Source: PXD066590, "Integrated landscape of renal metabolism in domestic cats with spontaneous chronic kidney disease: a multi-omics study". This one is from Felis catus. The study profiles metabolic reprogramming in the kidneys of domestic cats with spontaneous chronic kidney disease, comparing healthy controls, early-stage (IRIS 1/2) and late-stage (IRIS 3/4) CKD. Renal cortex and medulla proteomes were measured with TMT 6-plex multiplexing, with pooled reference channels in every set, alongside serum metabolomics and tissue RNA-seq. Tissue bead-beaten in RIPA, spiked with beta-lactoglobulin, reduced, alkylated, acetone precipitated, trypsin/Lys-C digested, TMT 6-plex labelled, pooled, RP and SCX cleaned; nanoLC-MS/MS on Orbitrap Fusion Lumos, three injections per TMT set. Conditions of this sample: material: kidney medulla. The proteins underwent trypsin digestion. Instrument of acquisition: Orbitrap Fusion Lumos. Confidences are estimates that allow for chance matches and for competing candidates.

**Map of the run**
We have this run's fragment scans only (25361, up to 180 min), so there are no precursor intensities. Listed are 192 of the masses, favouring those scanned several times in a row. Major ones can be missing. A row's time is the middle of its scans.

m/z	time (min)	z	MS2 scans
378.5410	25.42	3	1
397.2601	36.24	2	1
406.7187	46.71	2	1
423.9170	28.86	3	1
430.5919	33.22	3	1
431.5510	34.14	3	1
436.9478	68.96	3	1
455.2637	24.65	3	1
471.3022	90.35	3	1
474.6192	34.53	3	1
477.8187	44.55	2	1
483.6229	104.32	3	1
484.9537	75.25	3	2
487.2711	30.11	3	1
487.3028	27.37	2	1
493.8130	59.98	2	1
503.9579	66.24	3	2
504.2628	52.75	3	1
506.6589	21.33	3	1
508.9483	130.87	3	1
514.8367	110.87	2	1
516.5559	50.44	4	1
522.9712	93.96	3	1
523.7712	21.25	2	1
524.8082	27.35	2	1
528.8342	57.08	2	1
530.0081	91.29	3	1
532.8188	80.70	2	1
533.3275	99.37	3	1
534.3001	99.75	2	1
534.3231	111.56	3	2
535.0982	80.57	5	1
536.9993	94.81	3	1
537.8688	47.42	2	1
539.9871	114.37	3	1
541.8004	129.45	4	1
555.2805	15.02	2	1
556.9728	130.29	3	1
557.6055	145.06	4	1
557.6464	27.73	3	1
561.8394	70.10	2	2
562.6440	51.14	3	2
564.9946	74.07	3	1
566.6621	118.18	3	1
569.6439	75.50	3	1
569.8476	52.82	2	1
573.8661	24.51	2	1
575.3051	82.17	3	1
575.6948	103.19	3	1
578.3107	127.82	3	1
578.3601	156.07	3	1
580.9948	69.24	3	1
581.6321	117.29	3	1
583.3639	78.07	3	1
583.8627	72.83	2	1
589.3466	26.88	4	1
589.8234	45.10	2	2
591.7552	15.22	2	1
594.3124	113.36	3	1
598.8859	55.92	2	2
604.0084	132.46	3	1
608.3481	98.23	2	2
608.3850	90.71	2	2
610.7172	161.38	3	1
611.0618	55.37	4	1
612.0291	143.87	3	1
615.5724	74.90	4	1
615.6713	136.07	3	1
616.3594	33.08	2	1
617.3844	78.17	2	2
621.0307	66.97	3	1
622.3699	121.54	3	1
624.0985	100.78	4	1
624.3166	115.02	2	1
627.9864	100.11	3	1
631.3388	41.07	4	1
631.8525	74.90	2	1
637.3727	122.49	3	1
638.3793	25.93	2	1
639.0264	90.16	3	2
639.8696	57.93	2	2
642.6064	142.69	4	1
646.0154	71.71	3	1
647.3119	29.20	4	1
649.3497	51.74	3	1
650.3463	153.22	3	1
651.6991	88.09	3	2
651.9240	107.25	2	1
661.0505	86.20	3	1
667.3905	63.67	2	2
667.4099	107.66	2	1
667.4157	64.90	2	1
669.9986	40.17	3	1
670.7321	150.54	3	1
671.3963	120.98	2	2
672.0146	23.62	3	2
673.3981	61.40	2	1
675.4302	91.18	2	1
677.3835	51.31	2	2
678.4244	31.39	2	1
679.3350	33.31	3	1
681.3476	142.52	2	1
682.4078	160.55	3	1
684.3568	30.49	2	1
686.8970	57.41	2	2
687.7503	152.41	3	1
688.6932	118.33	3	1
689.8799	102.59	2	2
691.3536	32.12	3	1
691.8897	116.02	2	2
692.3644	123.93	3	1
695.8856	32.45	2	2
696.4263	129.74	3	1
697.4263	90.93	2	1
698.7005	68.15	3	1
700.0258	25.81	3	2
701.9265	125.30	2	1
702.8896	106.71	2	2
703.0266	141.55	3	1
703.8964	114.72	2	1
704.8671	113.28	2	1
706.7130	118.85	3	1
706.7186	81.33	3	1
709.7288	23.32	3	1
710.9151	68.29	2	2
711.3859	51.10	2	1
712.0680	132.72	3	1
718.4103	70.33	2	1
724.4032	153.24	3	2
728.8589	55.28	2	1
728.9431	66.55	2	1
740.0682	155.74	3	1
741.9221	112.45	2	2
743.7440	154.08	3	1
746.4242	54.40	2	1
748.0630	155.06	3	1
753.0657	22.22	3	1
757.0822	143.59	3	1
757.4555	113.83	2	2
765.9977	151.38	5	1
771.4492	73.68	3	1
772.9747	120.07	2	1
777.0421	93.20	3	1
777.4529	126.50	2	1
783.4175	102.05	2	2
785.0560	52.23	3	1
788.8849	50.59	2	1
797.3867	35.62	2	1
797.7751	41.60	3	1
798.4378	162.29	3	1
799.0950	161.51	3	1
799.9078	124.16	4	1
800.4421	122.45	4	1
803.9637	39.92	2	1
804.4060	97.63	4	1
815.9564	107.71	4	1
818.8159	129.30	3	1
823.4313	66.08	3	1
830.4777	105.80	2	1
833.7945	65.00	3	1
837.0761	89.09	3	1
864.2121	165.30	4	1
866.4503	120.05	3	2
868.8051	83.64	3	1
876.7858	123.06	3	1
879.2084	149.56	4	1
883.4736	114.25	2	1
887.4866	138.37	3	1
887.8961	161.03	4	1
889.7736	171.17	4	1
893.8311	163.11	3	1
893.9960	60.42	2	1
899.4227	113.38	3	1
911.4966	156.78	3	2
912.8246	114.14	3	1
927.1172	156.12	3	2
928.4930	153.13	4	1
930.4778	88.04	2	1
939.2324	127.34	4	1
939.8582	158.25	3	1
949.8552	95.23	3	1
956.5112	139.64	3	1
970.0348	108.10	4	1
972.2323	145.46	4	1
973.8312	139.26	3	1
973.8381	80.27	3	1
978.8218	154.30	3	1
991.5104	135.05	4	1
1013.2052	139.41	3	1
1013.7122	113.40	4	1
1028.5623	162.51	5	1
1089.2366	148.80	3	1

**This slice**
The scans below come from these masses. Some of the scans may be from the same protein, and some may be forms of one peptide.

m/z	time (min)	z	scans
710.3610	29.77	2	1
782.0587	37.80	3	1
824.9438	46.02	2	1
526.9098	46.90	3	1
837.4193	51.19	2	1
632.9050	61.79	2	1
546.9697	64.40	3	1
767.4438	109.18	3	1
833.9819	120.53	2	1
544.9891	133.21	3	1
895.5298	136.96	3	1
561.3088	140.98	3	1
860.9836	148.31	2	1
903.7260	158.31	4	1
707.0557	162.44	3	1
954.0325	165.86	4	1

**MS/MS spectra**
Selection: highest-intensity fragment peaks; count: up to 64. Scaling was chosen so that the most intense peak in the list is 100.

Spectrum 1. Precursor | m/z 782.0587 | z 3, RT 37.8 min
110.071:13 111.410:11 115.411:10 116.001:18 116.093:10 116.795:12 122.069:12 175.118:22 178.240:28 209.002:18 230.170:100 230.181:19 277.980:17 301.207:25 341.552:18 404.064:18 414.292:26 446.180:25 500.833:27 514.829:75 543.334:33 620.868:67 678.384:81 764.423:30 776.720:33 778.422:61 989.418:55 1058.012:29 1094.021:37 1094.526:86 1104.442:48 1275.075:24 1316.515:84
Ion assignments: {"175.118": "y1", "989.418": "y7", "1104.442": "y8", "1316.515": "y10", "301.207": "b1", "414.292": "b2", "543.334": "b3", "514.829": "b5^2", "620.868": "b7^2", "678.384": "b8^2", "778.422": "b10^2", "446.180": "y3-NH3", "230.170": "cleaved tag"}
Shortlist:
  [TMT6plex]-ALEQK[TMT6plex]PDDAEYYC[Carbamidomethyl]QR	99%

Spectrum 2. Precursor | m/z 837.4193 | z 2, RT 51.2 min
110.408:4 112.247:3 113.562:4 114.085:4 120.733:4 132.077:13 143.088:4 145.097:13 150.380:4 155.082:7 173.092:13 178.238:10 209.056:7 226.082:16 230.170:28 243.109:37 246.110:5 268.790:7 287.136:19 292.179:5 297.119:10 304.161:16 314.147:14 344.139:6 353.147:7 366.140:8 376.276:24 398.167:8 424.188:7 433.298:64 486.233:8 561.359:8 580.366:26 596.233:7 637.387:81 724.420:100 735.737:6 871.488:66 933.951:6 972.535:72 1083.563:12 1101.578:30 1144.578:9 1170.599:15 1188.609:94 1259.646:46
Ion assignments: {"376.276": "y1", "433.298": "y2", "580.366": "y3", "637.387": "y4", "724.420": "y5", "871.488": "y6", "972.535": "y7", "1101.578": "y8", "1188.609": "y9", "1259.646": "y10", "173.092": "b2", "287.136": "b3", "486.233": "b5", "1083.563": "y8-H2O", "1170.599": "y9-H2O", "155.082": "b2-H2O", "398.167": "b4-NH3", "145.097": "a2", "243.109": "int(NQ)", "314.147": "int(ANQ)", "230.170": "cleaved tag"}
Shortlist:
  TANQASETFSGFGK[TMT6plex]	99%

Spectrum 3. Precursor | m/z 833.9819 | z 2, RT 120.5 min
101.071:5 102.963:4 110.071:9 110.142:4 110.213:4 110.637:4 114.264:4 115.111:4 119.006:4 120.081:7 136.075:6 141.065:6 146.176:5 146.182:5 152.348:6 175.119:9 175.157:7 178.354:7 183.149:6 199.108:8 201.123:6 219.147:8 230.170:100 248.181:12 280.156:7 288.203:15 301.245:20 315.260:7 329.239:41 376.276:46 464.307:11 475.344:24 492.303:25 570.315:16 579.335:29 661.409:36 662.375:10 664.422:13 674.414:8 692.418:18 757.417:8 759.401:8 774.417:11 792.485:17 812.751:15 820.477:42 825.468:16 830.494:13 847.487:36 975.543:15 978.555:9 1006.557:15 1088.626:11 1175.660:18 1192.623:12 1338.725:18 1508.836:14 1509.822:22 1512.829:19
Ion assignments: {"376.276": "y1", "475.344": "y2", "661.409": "y4", "847.487": "y5", "975.543": "y6", "1088.626": "y7", "1175.660": "y8", "1338.725": "y9", "329.239": "b1", "492.303": "b2", "579.335": "b3", "692.418": "b4", "820.477": "b5", "1006.557": "b6", "1192.623": "b8", "674.414": "b4-H2O", "301.245": "a1", "464.307": "a2", "664.422": "a4", "792.485": "a5", "978.555": "a6", "825.468": "precursor-NH3^2", "201.123": "int(SL)", "101.071": "Q immonium", "136.075": "Y immonium", "230.170": "cleaved tag"}
Shortlist:
  [TMT6plex]-VYSLQWGEVK[TMT6plex]	99%

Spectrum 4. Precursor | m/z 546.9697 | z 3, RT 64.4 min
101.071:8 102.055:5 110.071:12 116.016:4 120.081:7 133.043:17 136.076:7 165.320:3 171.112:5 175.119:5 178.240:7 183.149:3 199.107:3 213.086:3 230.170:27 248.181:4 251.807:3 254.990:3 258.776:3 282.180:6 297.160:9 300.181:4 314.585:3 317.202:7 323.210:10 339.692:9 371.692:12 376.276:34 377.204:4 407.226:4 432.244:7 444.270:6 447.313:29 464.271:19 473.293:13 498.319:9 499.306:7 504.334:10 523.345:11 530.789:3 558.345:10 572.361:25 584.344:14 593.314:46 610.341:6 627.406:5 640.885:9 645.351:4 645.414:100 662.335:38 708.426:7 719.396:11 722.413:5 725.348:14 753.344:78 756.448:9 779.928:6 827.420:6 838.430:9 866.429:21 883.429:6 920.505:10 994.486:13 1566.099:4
Ion assignments: {"376.276": "y1", "447.313": "y2", "645.414": "y4", "323.210": "y4^2", "317.202": "b1", "464.271": "b2", "593.314": "b3", "753.344": "b4", "866.429": "b5", "994.486": "b6", "627.406": "y4-H2O", "756.448": "y5-NH3", "725.348": "a4", "838.430": "a5", "171.112": "int(PT-CO)", "199.107": "int(PT)", "101.071": "Q immonium", "102.055": "E immonium", "120.081": "F immonium", "133.043": "C(cam) immonium", "230.170": "cleaved tag"}
Shortlist:
  [TMT6plex]-SFEC[Carbamidomethyl]LQPTAK[TMT6plex]	99%

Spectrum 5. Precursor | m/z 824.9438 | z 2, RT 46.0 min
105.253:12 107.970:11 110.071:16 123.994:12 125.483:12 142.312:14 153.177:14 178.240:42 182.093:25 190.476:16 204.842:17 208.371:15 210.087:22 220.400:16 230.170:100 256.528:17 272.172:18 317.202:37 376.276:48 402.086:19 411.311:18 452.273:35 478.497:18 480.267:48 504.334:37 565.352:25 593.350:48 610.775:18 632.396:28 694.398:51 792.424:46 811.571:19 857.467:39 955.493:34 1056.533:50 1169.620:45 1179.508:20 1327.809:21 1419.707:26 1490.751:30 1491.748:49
Ion assignments: {"376.276": "y1", "504.334": "y2", "632.396": "y3", "792.424": "y4", "955.493": "y5", "1056.533": "y6", "1169.620": "y7", "317.202": "b1", "480.267": "b2", "593.350": "b3", "694.398": "b4", "857.467": "b5", "452.273": "a2", "565.352": "a3", "230.170": "cleaved tag"}
Shortlist:
  [TMT6plex]-SYLTYC[Carbamidomethyl]QQK[TMT6plex]	99%

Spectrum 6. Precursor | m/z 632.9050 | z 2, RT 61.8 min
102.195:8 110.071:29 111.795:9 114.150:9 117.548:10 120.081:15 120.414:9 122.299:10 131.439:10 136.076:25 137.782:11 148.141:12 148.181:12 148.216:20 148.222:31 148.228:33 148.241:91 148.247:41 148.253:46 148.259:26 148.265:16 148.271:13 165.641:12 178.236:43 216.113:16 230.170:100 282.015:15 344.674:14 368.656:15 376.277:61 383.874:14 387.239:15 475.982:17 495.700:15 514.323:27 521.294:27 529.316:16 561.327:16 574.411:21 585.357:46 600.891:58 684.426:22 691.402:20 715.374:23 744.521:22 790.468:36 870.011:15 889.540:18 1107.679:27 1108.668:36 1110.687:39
Ion assignments: {"376.277": "y1", "574.411": "y3", "744.521": "y5", "521.294": "b2", "691.402": "b4", "790.468": "b5", "889.540": "b6", "136.076": "Y immonium", "230.170": "cleaved tag"}
Shortlist:
  [TMT6plex]-YQGLVVK[TMT6plex]	85%
  anything else	15%

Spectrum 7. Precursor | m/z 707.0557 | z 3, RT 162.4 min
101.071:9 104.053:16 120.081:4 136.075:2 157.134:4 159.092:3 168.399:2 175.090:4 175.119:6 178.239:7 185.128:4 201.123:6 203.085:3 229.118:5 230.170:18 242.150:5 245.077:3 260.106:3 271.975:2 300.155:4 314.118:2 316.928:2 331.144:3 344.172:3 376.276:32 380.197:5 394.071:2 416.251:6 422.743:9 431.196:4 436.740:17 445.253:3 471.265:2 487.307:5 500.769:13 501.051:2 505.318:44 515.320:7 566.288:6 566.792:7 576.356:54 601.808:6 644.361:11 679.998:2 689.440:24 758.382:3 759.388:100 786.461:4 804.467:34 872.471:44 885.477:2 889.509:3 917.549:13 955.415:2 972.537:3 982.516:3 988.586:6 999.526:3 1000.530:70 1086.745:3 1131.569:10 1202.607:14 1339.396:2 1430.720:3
Ion assignments: {"376.276": "y1", "505.318": "y2", "576.356": "y3", "689.440": "y4", "804.467": "y5", "917.549": "y6", "988.586": "y7", "416.251": "b1", "515.320": "b2", "644.361": "b3", "759.388": "b4", "872.471": "b5", "1000.530": "b6", "1131.569": "b7", "1202.607": "b8", "1430.720": "b10", "487.307": "y2-H2O", "786.461": "y5-H2O", "982.516": "b6-H2O", "972.537": "a6", "157.134": "int(AI-CO)", "175.090": "int(MA-CO)", "185.128": "int(AI)", "201.123": "int(VE-CO)", "203.085": "int(MA)", "229.118": "int(VE)", "242.150": "int(IQ)", "245.077": "int(ED)", "260.106": "int(QM)", "300.155": "int(AID)", "331.144": "int(QMA)", "431.196": "int(MAID)", "101.071": "Q immonium", "104.053": "M immonium", "159.092": "W immonium", "230.170": "cleaved tag"}
Shortlist:
  [TMT6plex]-WVEDIQMAIDLAEK[TMT6plex]	99%

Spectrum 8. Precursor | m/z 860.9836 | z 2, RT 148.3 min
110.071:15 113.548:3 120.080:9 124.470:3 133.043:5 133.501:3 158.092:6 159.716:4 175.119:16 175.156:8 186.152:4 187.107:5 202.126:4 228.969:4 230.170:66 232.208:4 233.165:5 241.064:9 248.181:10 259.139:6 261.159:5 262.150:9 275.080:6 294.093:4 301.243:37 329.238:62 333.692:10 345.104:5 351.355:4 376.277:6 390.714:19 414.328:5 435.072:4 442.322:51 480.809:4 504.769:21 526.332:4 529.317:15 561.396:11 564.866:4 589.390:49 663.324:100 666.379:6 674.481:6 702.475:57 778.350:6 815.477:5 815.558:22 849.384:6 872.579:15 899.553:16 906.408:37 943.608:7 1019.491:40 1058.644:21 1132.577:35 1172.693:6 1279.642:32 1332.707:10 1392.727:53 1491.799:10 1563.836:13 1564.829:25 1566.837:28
Ion assignments: {"175.119": "y1", "663.324": "y6", "778.350": "y7", "849.384": "y8", "906.408": "y9", "1019.491": "y10", "1132.577": "y11", "1279.642": "y12", "1392.727": "y13", "329.238": "b1", "442.322": "b2", "589.390": "b3", "702.475": "b4", "815.558": "b5", "872.579": "b6", "943.608": "b7", "1058.644": "b8", "1172.693": "b10", "1332.707": "b11", "158.092": "y1-NH3", "259.139": "y2-NH3", "301.243": "a1", "414.328": "a2", "561.396": "a3", "674.481": "a4", "233.165": "int(LF-CO)", "261.159": "int(LF)", "275.080": "int(GGC[Carbamidomethyl])", "120.080": "F immonium", "133.043": "C(cam) immonium", "230.170": "cleaved tag"}
Shortlist:
  [TMT6plex]-VLFLLGADGGC[Carbamidomethyl]ITR	99%

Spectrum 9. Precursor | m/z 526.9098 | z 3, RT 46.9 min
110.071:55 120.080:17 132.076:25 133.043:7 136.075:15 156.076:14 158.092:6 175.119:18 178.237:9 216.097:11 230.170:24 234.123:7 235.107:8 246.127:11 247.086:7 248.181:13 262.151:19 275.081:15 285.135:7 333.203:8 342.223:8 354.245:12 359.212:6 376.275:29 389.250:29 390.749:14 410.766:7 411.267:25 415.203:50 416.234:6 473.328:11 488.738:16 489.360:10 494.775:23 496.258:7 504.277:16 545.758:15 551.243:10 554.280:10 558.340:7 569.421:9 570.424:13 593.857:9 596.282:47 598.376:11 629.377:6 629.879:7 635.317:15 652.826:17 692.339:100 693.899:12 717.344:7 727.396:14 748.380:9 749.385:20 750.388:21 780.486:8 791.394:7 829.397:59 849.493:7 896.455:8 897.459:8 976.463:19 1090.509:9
Ion assignments: nothing assigned
Shortlist: none found

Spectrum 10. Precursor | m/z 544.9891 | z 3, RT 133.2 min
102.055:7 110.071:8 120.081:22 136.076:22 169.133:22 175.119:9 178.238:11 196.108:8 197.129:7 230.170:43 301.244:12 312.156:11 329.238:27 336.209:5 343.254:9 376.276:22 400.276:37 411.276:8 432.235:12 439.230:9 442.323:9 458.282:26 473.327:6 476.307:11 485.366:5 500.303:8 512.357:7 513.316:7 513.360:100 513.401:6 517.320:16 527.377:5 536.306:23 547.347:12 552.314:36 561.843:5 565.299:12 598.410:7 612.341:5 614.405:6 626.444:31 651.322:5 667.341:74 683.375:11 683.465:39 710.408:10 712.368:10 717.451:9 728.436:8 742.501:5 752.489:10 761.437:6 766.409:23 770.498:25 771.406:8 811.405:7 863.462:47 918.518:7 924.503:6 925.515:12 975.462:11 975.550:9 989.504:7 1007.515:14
Ion assignments: {"175.119": "y1", "439.230": "y3", "552.314": "y4", "667.341": "y5", "766.409": "y6", "863.462": "y7", "432.235": "y7^2", "1007.515": "y9", "329.238": "b1", "400.276": "b2", "513.360": "b3", "626.444": "b4", "683.465": "b5", "770.498": "b6", "989.504": "y9-H2O", "752.489": "b6-H2O", "301.244": "a1", "485.366": "a3", "742.501": "a6", "169.133": "int(PV-CO)", "197.129": "int(PV)", "312.156": "int(PVD)", "136.076": "Y immonium", "230.170": "cleaved tag"}
Shortlist:
  [TMT6plex]-VALIGSPVDLTYR	99%

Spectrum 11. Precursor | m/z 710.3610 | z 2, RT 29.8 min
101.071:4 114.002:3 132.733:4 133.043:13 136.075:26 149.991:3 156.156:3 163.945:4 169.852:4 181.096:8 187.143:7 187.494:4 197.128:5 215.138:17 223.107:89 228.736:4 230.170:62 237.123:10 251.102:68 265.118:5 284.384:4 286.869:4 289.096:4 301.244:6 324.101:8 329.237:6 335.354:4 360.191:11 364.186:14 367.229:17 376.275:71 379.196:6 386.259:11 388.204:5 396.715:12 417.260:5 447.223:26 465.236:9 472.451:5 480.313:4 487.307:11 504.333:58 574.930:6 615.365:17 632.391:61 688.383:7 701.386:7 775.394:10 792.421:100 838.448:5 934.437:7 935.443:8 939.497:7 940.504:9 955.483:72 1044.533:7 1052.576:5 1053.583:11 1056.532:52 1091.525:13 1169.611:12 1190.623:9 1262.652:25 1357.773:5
Relative to scan 5, the neutral mass is about 229.17 Da lighter. Shared peaks include that scan's y1, y2, y3, y4, y5, y6 and y7. Shifted by that mass: that scan's b2 to 251.102, b3 to 364.186, b4 to 465.236.
Ion assignments: {"376.275": "y1", "504.333": "y2", "632.391": "y3", "792.421": "y4", "396.715": "y4^2", "955.483": "y5", "1056.532": "y6", "1169.611": "y7", "251.102": "b2", "364.186": "b3", "465.236": "b4", "487.307": "y2-NH3", "615.365": "y3-NH3", "775.394": "y4-NH3", "388.204": "y4-NH3^2", "447.223": "b4-H2O", "223.107": "a2", "187.143": "int(LT-CO)", "197.128": "int(LT-H2O)", "215.138": "int(LT)", "237.123": "int(TY-CO)", "265.118": "int(TY)", "289.096": "int(C[Carbamidomethyl]Q)", "324.101": "int(YC[Carbamidomethyl])", "101.071": "Q immonium", "133.043": "C(cam) immonium", "136.075": "Y immonium", "230.170": "cleaved tag"}
Shortlist:
  SYLTYC[Carbamidomethyl]QQK[TMT6plex]	99%

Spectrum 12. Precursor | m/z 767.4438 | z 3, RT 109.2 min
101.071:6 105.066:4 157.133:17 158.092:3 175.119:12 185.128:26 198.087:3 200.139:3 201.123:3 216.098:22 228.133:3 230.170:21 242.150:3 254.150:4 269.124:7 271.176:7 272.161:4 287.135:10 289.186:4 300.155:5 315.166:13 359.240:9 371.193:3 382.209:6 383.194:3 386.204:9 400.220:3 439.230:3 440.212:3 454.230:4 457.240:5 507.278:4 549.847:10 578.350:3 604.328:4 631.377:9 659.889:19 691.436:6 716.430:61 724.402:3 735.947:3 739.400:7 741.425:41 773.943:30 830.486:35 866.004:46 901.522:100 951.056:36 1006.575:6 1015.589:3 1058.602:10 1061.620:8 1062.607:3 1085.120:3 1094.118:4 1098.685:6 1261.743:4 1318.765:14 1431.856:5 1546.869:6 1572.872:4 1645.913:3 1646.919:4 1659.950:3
Ion assignments: {"175.119": "y1", "359.240": "y3", "741.425": "y7", "1098.685": "y8", "549.847": "y8^2", "1261.743": "y9", "631.377": "y9^2", "1318.765": "y10", "659.889": "y10^2", "1431.856": "y11", "716.430": "y11^2", "1546.869": "y12", "773.943": "y12^2", "1659.950": "y13", "830.486": "y13^2", "866.004": "y14^2", "901.522": "y15^2", "951.056": "y16^2", "1058.602": "y18^2", "1094.118": "y19^2", "185.128": "b2", "272.161": "b3", "400.220": "b4", "158.092": "y1-NH3", "271.176": "y2-NH3", "724.402": "y7-NH3", "1006.575": "y17-NH3^2", "1085.120": "y19-H2O^2", "254.150": "b3-H2O", "382.209": "b4-H2O", "383.194": "b4-NH3", "157.133": "a2", "198.087": "int(SQ-H2O)", "200.139": "int(QV-CO)", "216.098": "int(SQ)", "228.133": "int(QV)", "242.150": "int(VAA)", "269.124": "int(ASQ-H2O)", "287.135": "int(ASQ)", "300.155": "int(ALD)", "315.166": "int(SQV)", "371.193": "int(AALD)", "386.204": "int(ASQV)", "454.230": "int(PGVEA)", "578.350": "int(GYK[TMT6plex])", "691.436": "int(LGYK[TMT6plex])", "101.071": "Q immonium", "230.170": "cleaved tag"}
Shortlist:
  IASQVAALDLGYK[TMT6plex]PGVEAIR	99%

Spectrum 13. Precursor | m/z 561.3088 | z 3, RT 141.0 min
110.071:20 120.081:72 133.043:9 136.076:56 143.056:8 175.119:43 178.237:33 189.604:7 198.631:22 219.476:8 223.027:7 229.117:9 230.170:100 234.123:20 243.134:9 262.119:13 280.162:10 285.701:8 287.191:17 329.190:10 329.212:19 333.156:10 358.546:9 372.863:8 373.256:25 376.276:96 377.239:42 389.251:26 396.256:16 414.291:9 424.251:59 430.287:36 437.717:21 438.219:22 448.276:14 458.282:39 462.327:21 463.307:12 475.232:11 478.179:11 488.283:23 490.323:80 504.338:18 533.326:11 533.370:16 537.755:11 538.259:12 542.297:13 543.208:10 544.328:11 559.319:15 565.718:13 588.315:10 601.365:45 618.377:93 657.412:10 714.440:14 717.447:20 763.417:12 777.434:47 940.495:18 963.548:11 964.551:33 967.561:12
Ion assignments: {"376.276": "y1", "504.338": "y2", "618.377": "y4", "717.447": "y5", "262.119": "b2", "333.156": "b3", "475.232": "b5", "588.315": "b6", "544.328": "y3-NH3", "424.251": "y6-NH3^2", "234.123": "a2", "120.081": "F immonium", "230.170": "cleaved tag"}
Shortlist:
  NFAAALETFVGGQK[TMT6plex]	99%

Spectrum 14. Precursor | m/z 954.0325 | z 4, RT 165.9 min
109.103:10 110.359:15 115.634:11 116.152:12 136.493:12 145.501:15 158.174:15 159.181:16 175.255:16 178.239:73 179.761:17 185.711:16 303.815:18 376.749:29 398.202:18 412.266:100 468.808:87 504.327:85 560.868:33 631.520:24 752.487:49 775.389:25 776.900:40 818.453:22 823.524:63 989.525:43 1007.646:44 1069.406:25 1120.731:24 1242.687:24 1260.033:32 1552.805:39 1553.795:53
Ion assignments: {"775.389": "y7", "989.525": "y9", "1552.805": "y14", "776.900": "y14^2", "752.487": "b6", "823.524": "b7", "1007.646": "b9", "1120.731": "b10", "1553.795": "y14 iso1"}
Shortlist:
  [TMT6plex]-VLGPGVALALLEAQAATGAIVDPHSLETLSVDEAVR with an M+1 precursor	60%
  anything else	40%

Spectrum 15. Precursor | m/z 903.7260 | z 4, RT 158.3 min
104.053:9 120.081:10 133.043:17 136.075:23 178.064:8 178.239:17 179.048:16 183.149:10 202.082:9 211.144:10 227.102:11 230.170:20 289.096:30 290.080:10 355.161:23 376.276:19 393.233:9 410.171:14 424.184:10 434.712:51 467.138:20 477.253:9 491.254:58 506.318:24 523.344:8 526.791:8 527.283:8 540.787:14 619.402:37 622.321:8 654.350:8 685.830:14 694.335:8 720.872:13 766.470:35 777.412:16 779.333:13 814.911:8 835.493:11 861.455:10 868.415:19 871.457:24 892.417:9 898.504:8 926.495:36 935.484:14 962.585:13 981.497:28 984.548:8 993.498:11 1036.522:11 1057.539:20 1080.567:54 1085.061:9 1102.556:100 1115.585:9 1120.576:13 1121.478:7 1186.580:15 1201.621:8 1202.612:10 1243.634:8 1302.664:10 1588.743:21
Ion assignments: {"376.276": "y1", "523.344": "y2", "962.585": "y6", "720.872": "b11^2", "777.412": "b12^2", "871.457": "b14^2", "935.484": "b15^2", "1085.061": "b18^2", "1120.576": "b19^2", "506.318": "y2-NH3", "104.053": "M immonium", "120.081": "F immonium", "133.043": "C(cam) immonium", "230.170": "cleaved tag"}
Shortlist:
  [TMT6plex]-VIDELSSC[Carbamidomethyl]HAVLSTQLADAMMFPITQFK[TMT6plex] with an M+1 precursor	75%
  anything else	25%

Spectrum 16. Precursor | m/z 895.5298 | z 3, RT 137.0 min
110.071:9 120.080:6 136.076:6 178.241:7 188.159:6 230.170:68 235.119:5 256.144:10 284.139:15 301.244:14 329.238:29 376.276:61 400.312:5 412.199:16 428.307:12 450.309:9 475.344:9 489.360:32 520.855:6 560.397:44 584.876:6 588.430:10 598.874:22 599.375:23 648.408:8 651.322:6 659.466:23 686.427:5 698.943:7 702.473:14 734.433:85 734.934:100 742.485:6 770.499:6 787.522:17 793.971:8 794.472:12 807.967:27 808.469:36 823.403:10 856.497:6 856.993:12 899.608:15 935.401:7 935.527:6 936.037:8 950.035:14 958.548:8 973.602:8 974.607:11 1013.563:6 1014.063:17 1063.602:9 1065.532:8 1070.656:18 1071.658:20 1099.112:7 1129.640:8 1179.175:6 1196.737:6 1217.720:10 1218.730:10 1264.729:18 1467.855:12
Ion assignments: {"376.276": "y1", "489.360": "y2", "560.397": "y3", "659.466": "y4", "787.522": "y5", "973.602": "y6", "1070.656": "y7", "1217.720": "y8", "329.238": "b1", "428.307": "b2", "899.608": "b5", "450.309": "b5^2", "1196.737": "b8", "598.874": "b8^2", "648.408": "b9^2", "1467.855": "b11", "734.433": "b11^2", "807.967": "b12^2", "856.497": "b13^2", "1013.563": "b15^2", "770.499": "y5-NH3", "1063.602": "y15-NH3^2", "301.244": "a1", "400.312": "a2", "256.144": "int(PW-CO)", "284.139": "int(PW)", "412.199": "int(PWQ)", "120.080": "F immonium", "230.170": "cleaved tag", "599.375": "b8^2 iso1", "734.934": "b11^2 iso1", "808.469": "b12^2 iso1", "856.993": "b13^2 iso1", "1071.658": "y7 iso1", "1218.730": "y8 iso1"}
Shortlist:
  [TMT6plex]-VVGGK[TMT6plex]PAEVGDFPWQVAIK[TMT6plex]	99%

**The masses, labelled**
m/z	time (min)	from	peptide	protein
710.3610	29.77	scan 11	SYLTYC[Carbamidomethyl]QQK[TMT6plex]	CFI
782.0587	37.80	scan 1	[TMT6plex]-ALEQK[TMT6plex]PDDAEYYC[Carbamidomethyl]QR	SUGT1
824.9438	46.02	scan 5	[TMT6plex]-SYLTYC[Carbamidomethyl]QQK[TMT6plex]	CFI
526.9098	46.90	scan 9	unlabelled	-
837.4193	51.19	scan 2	TANQASETFSGFGK[TMT6plex]	ADIRF
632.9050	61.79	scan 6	[TMT6plex]-YQGLVVK[TMT6plex]	UFL1
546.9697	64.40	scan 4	[TMT6plex]-SFEC[Carbamidomethyl]LQPTAK[TMT6plex]	CFI
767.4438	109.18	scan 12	IASQVAALDLGYK[TMT6plex]PGVEAIR	NDUFS1
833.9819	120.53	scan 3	[TMT6plex]-VYSLQWGEVK[TMT6plex]	CFI
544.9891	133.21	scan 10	[TMT6plex]-VALIGSPVDLTYR	NDUFS1
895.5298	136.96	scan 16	[TMT6plex]-VVGGK[TMT6plex]PAEVGDFPWQVAIK[TMT6plex]	CFI
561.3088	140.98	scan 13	NFAAALETFVGGQK[TMT6plex]	SUGT1
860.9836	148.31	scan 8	[TMT6plex]-VLFLLGADGGC[Carbamidomethyl]ITR	NDUFS1
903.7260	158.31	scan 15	[TMT6plex]-VIDELSSC[Carbamidomethyl]HAVLSTQLADAMMFPITQFK[TMT6plex] with an M+1 precursor (uncertain)	APPL1, if the peptide is right
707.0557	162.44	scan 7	[TMT6plex]-WVEDIQMAIDLAEK[TMT6plex]	FARP1
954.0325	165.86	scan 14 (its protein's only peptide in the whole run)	[TMT6plex]-VLGPGVALALLEAQAATGAIVDPHSLETLSVDEAVR with an M+1 precursor (uncertain)	EPPK1, if the peptide is right (rests on one peptide)

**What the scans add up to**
- Scans 1 and 13: 2 peptides of SGT1 homolog, MIS12 kinetochore complex assembly cochaperone (SUGT1, A0ABI7YR46). These scans cover residues 37-51 and 94-107 of its 475 residues.
- Scans 3, 4, 5, 11 and 16: 4 peptides of Acrosin (CFI, A0ABI7ZBP8). These scans cover residues 98-116, 376-394 and 561-570 of its 663 residues.
- Scans 8, 10 and 12: 3 peptides of NADH-ubiquinone oxidoreductase 75 kDa subunit, mitochondrial (NDUFS1, A0ABI7ZB33). These scans cover residues 393-405, 483-502 and 508-521 of its 691 residues.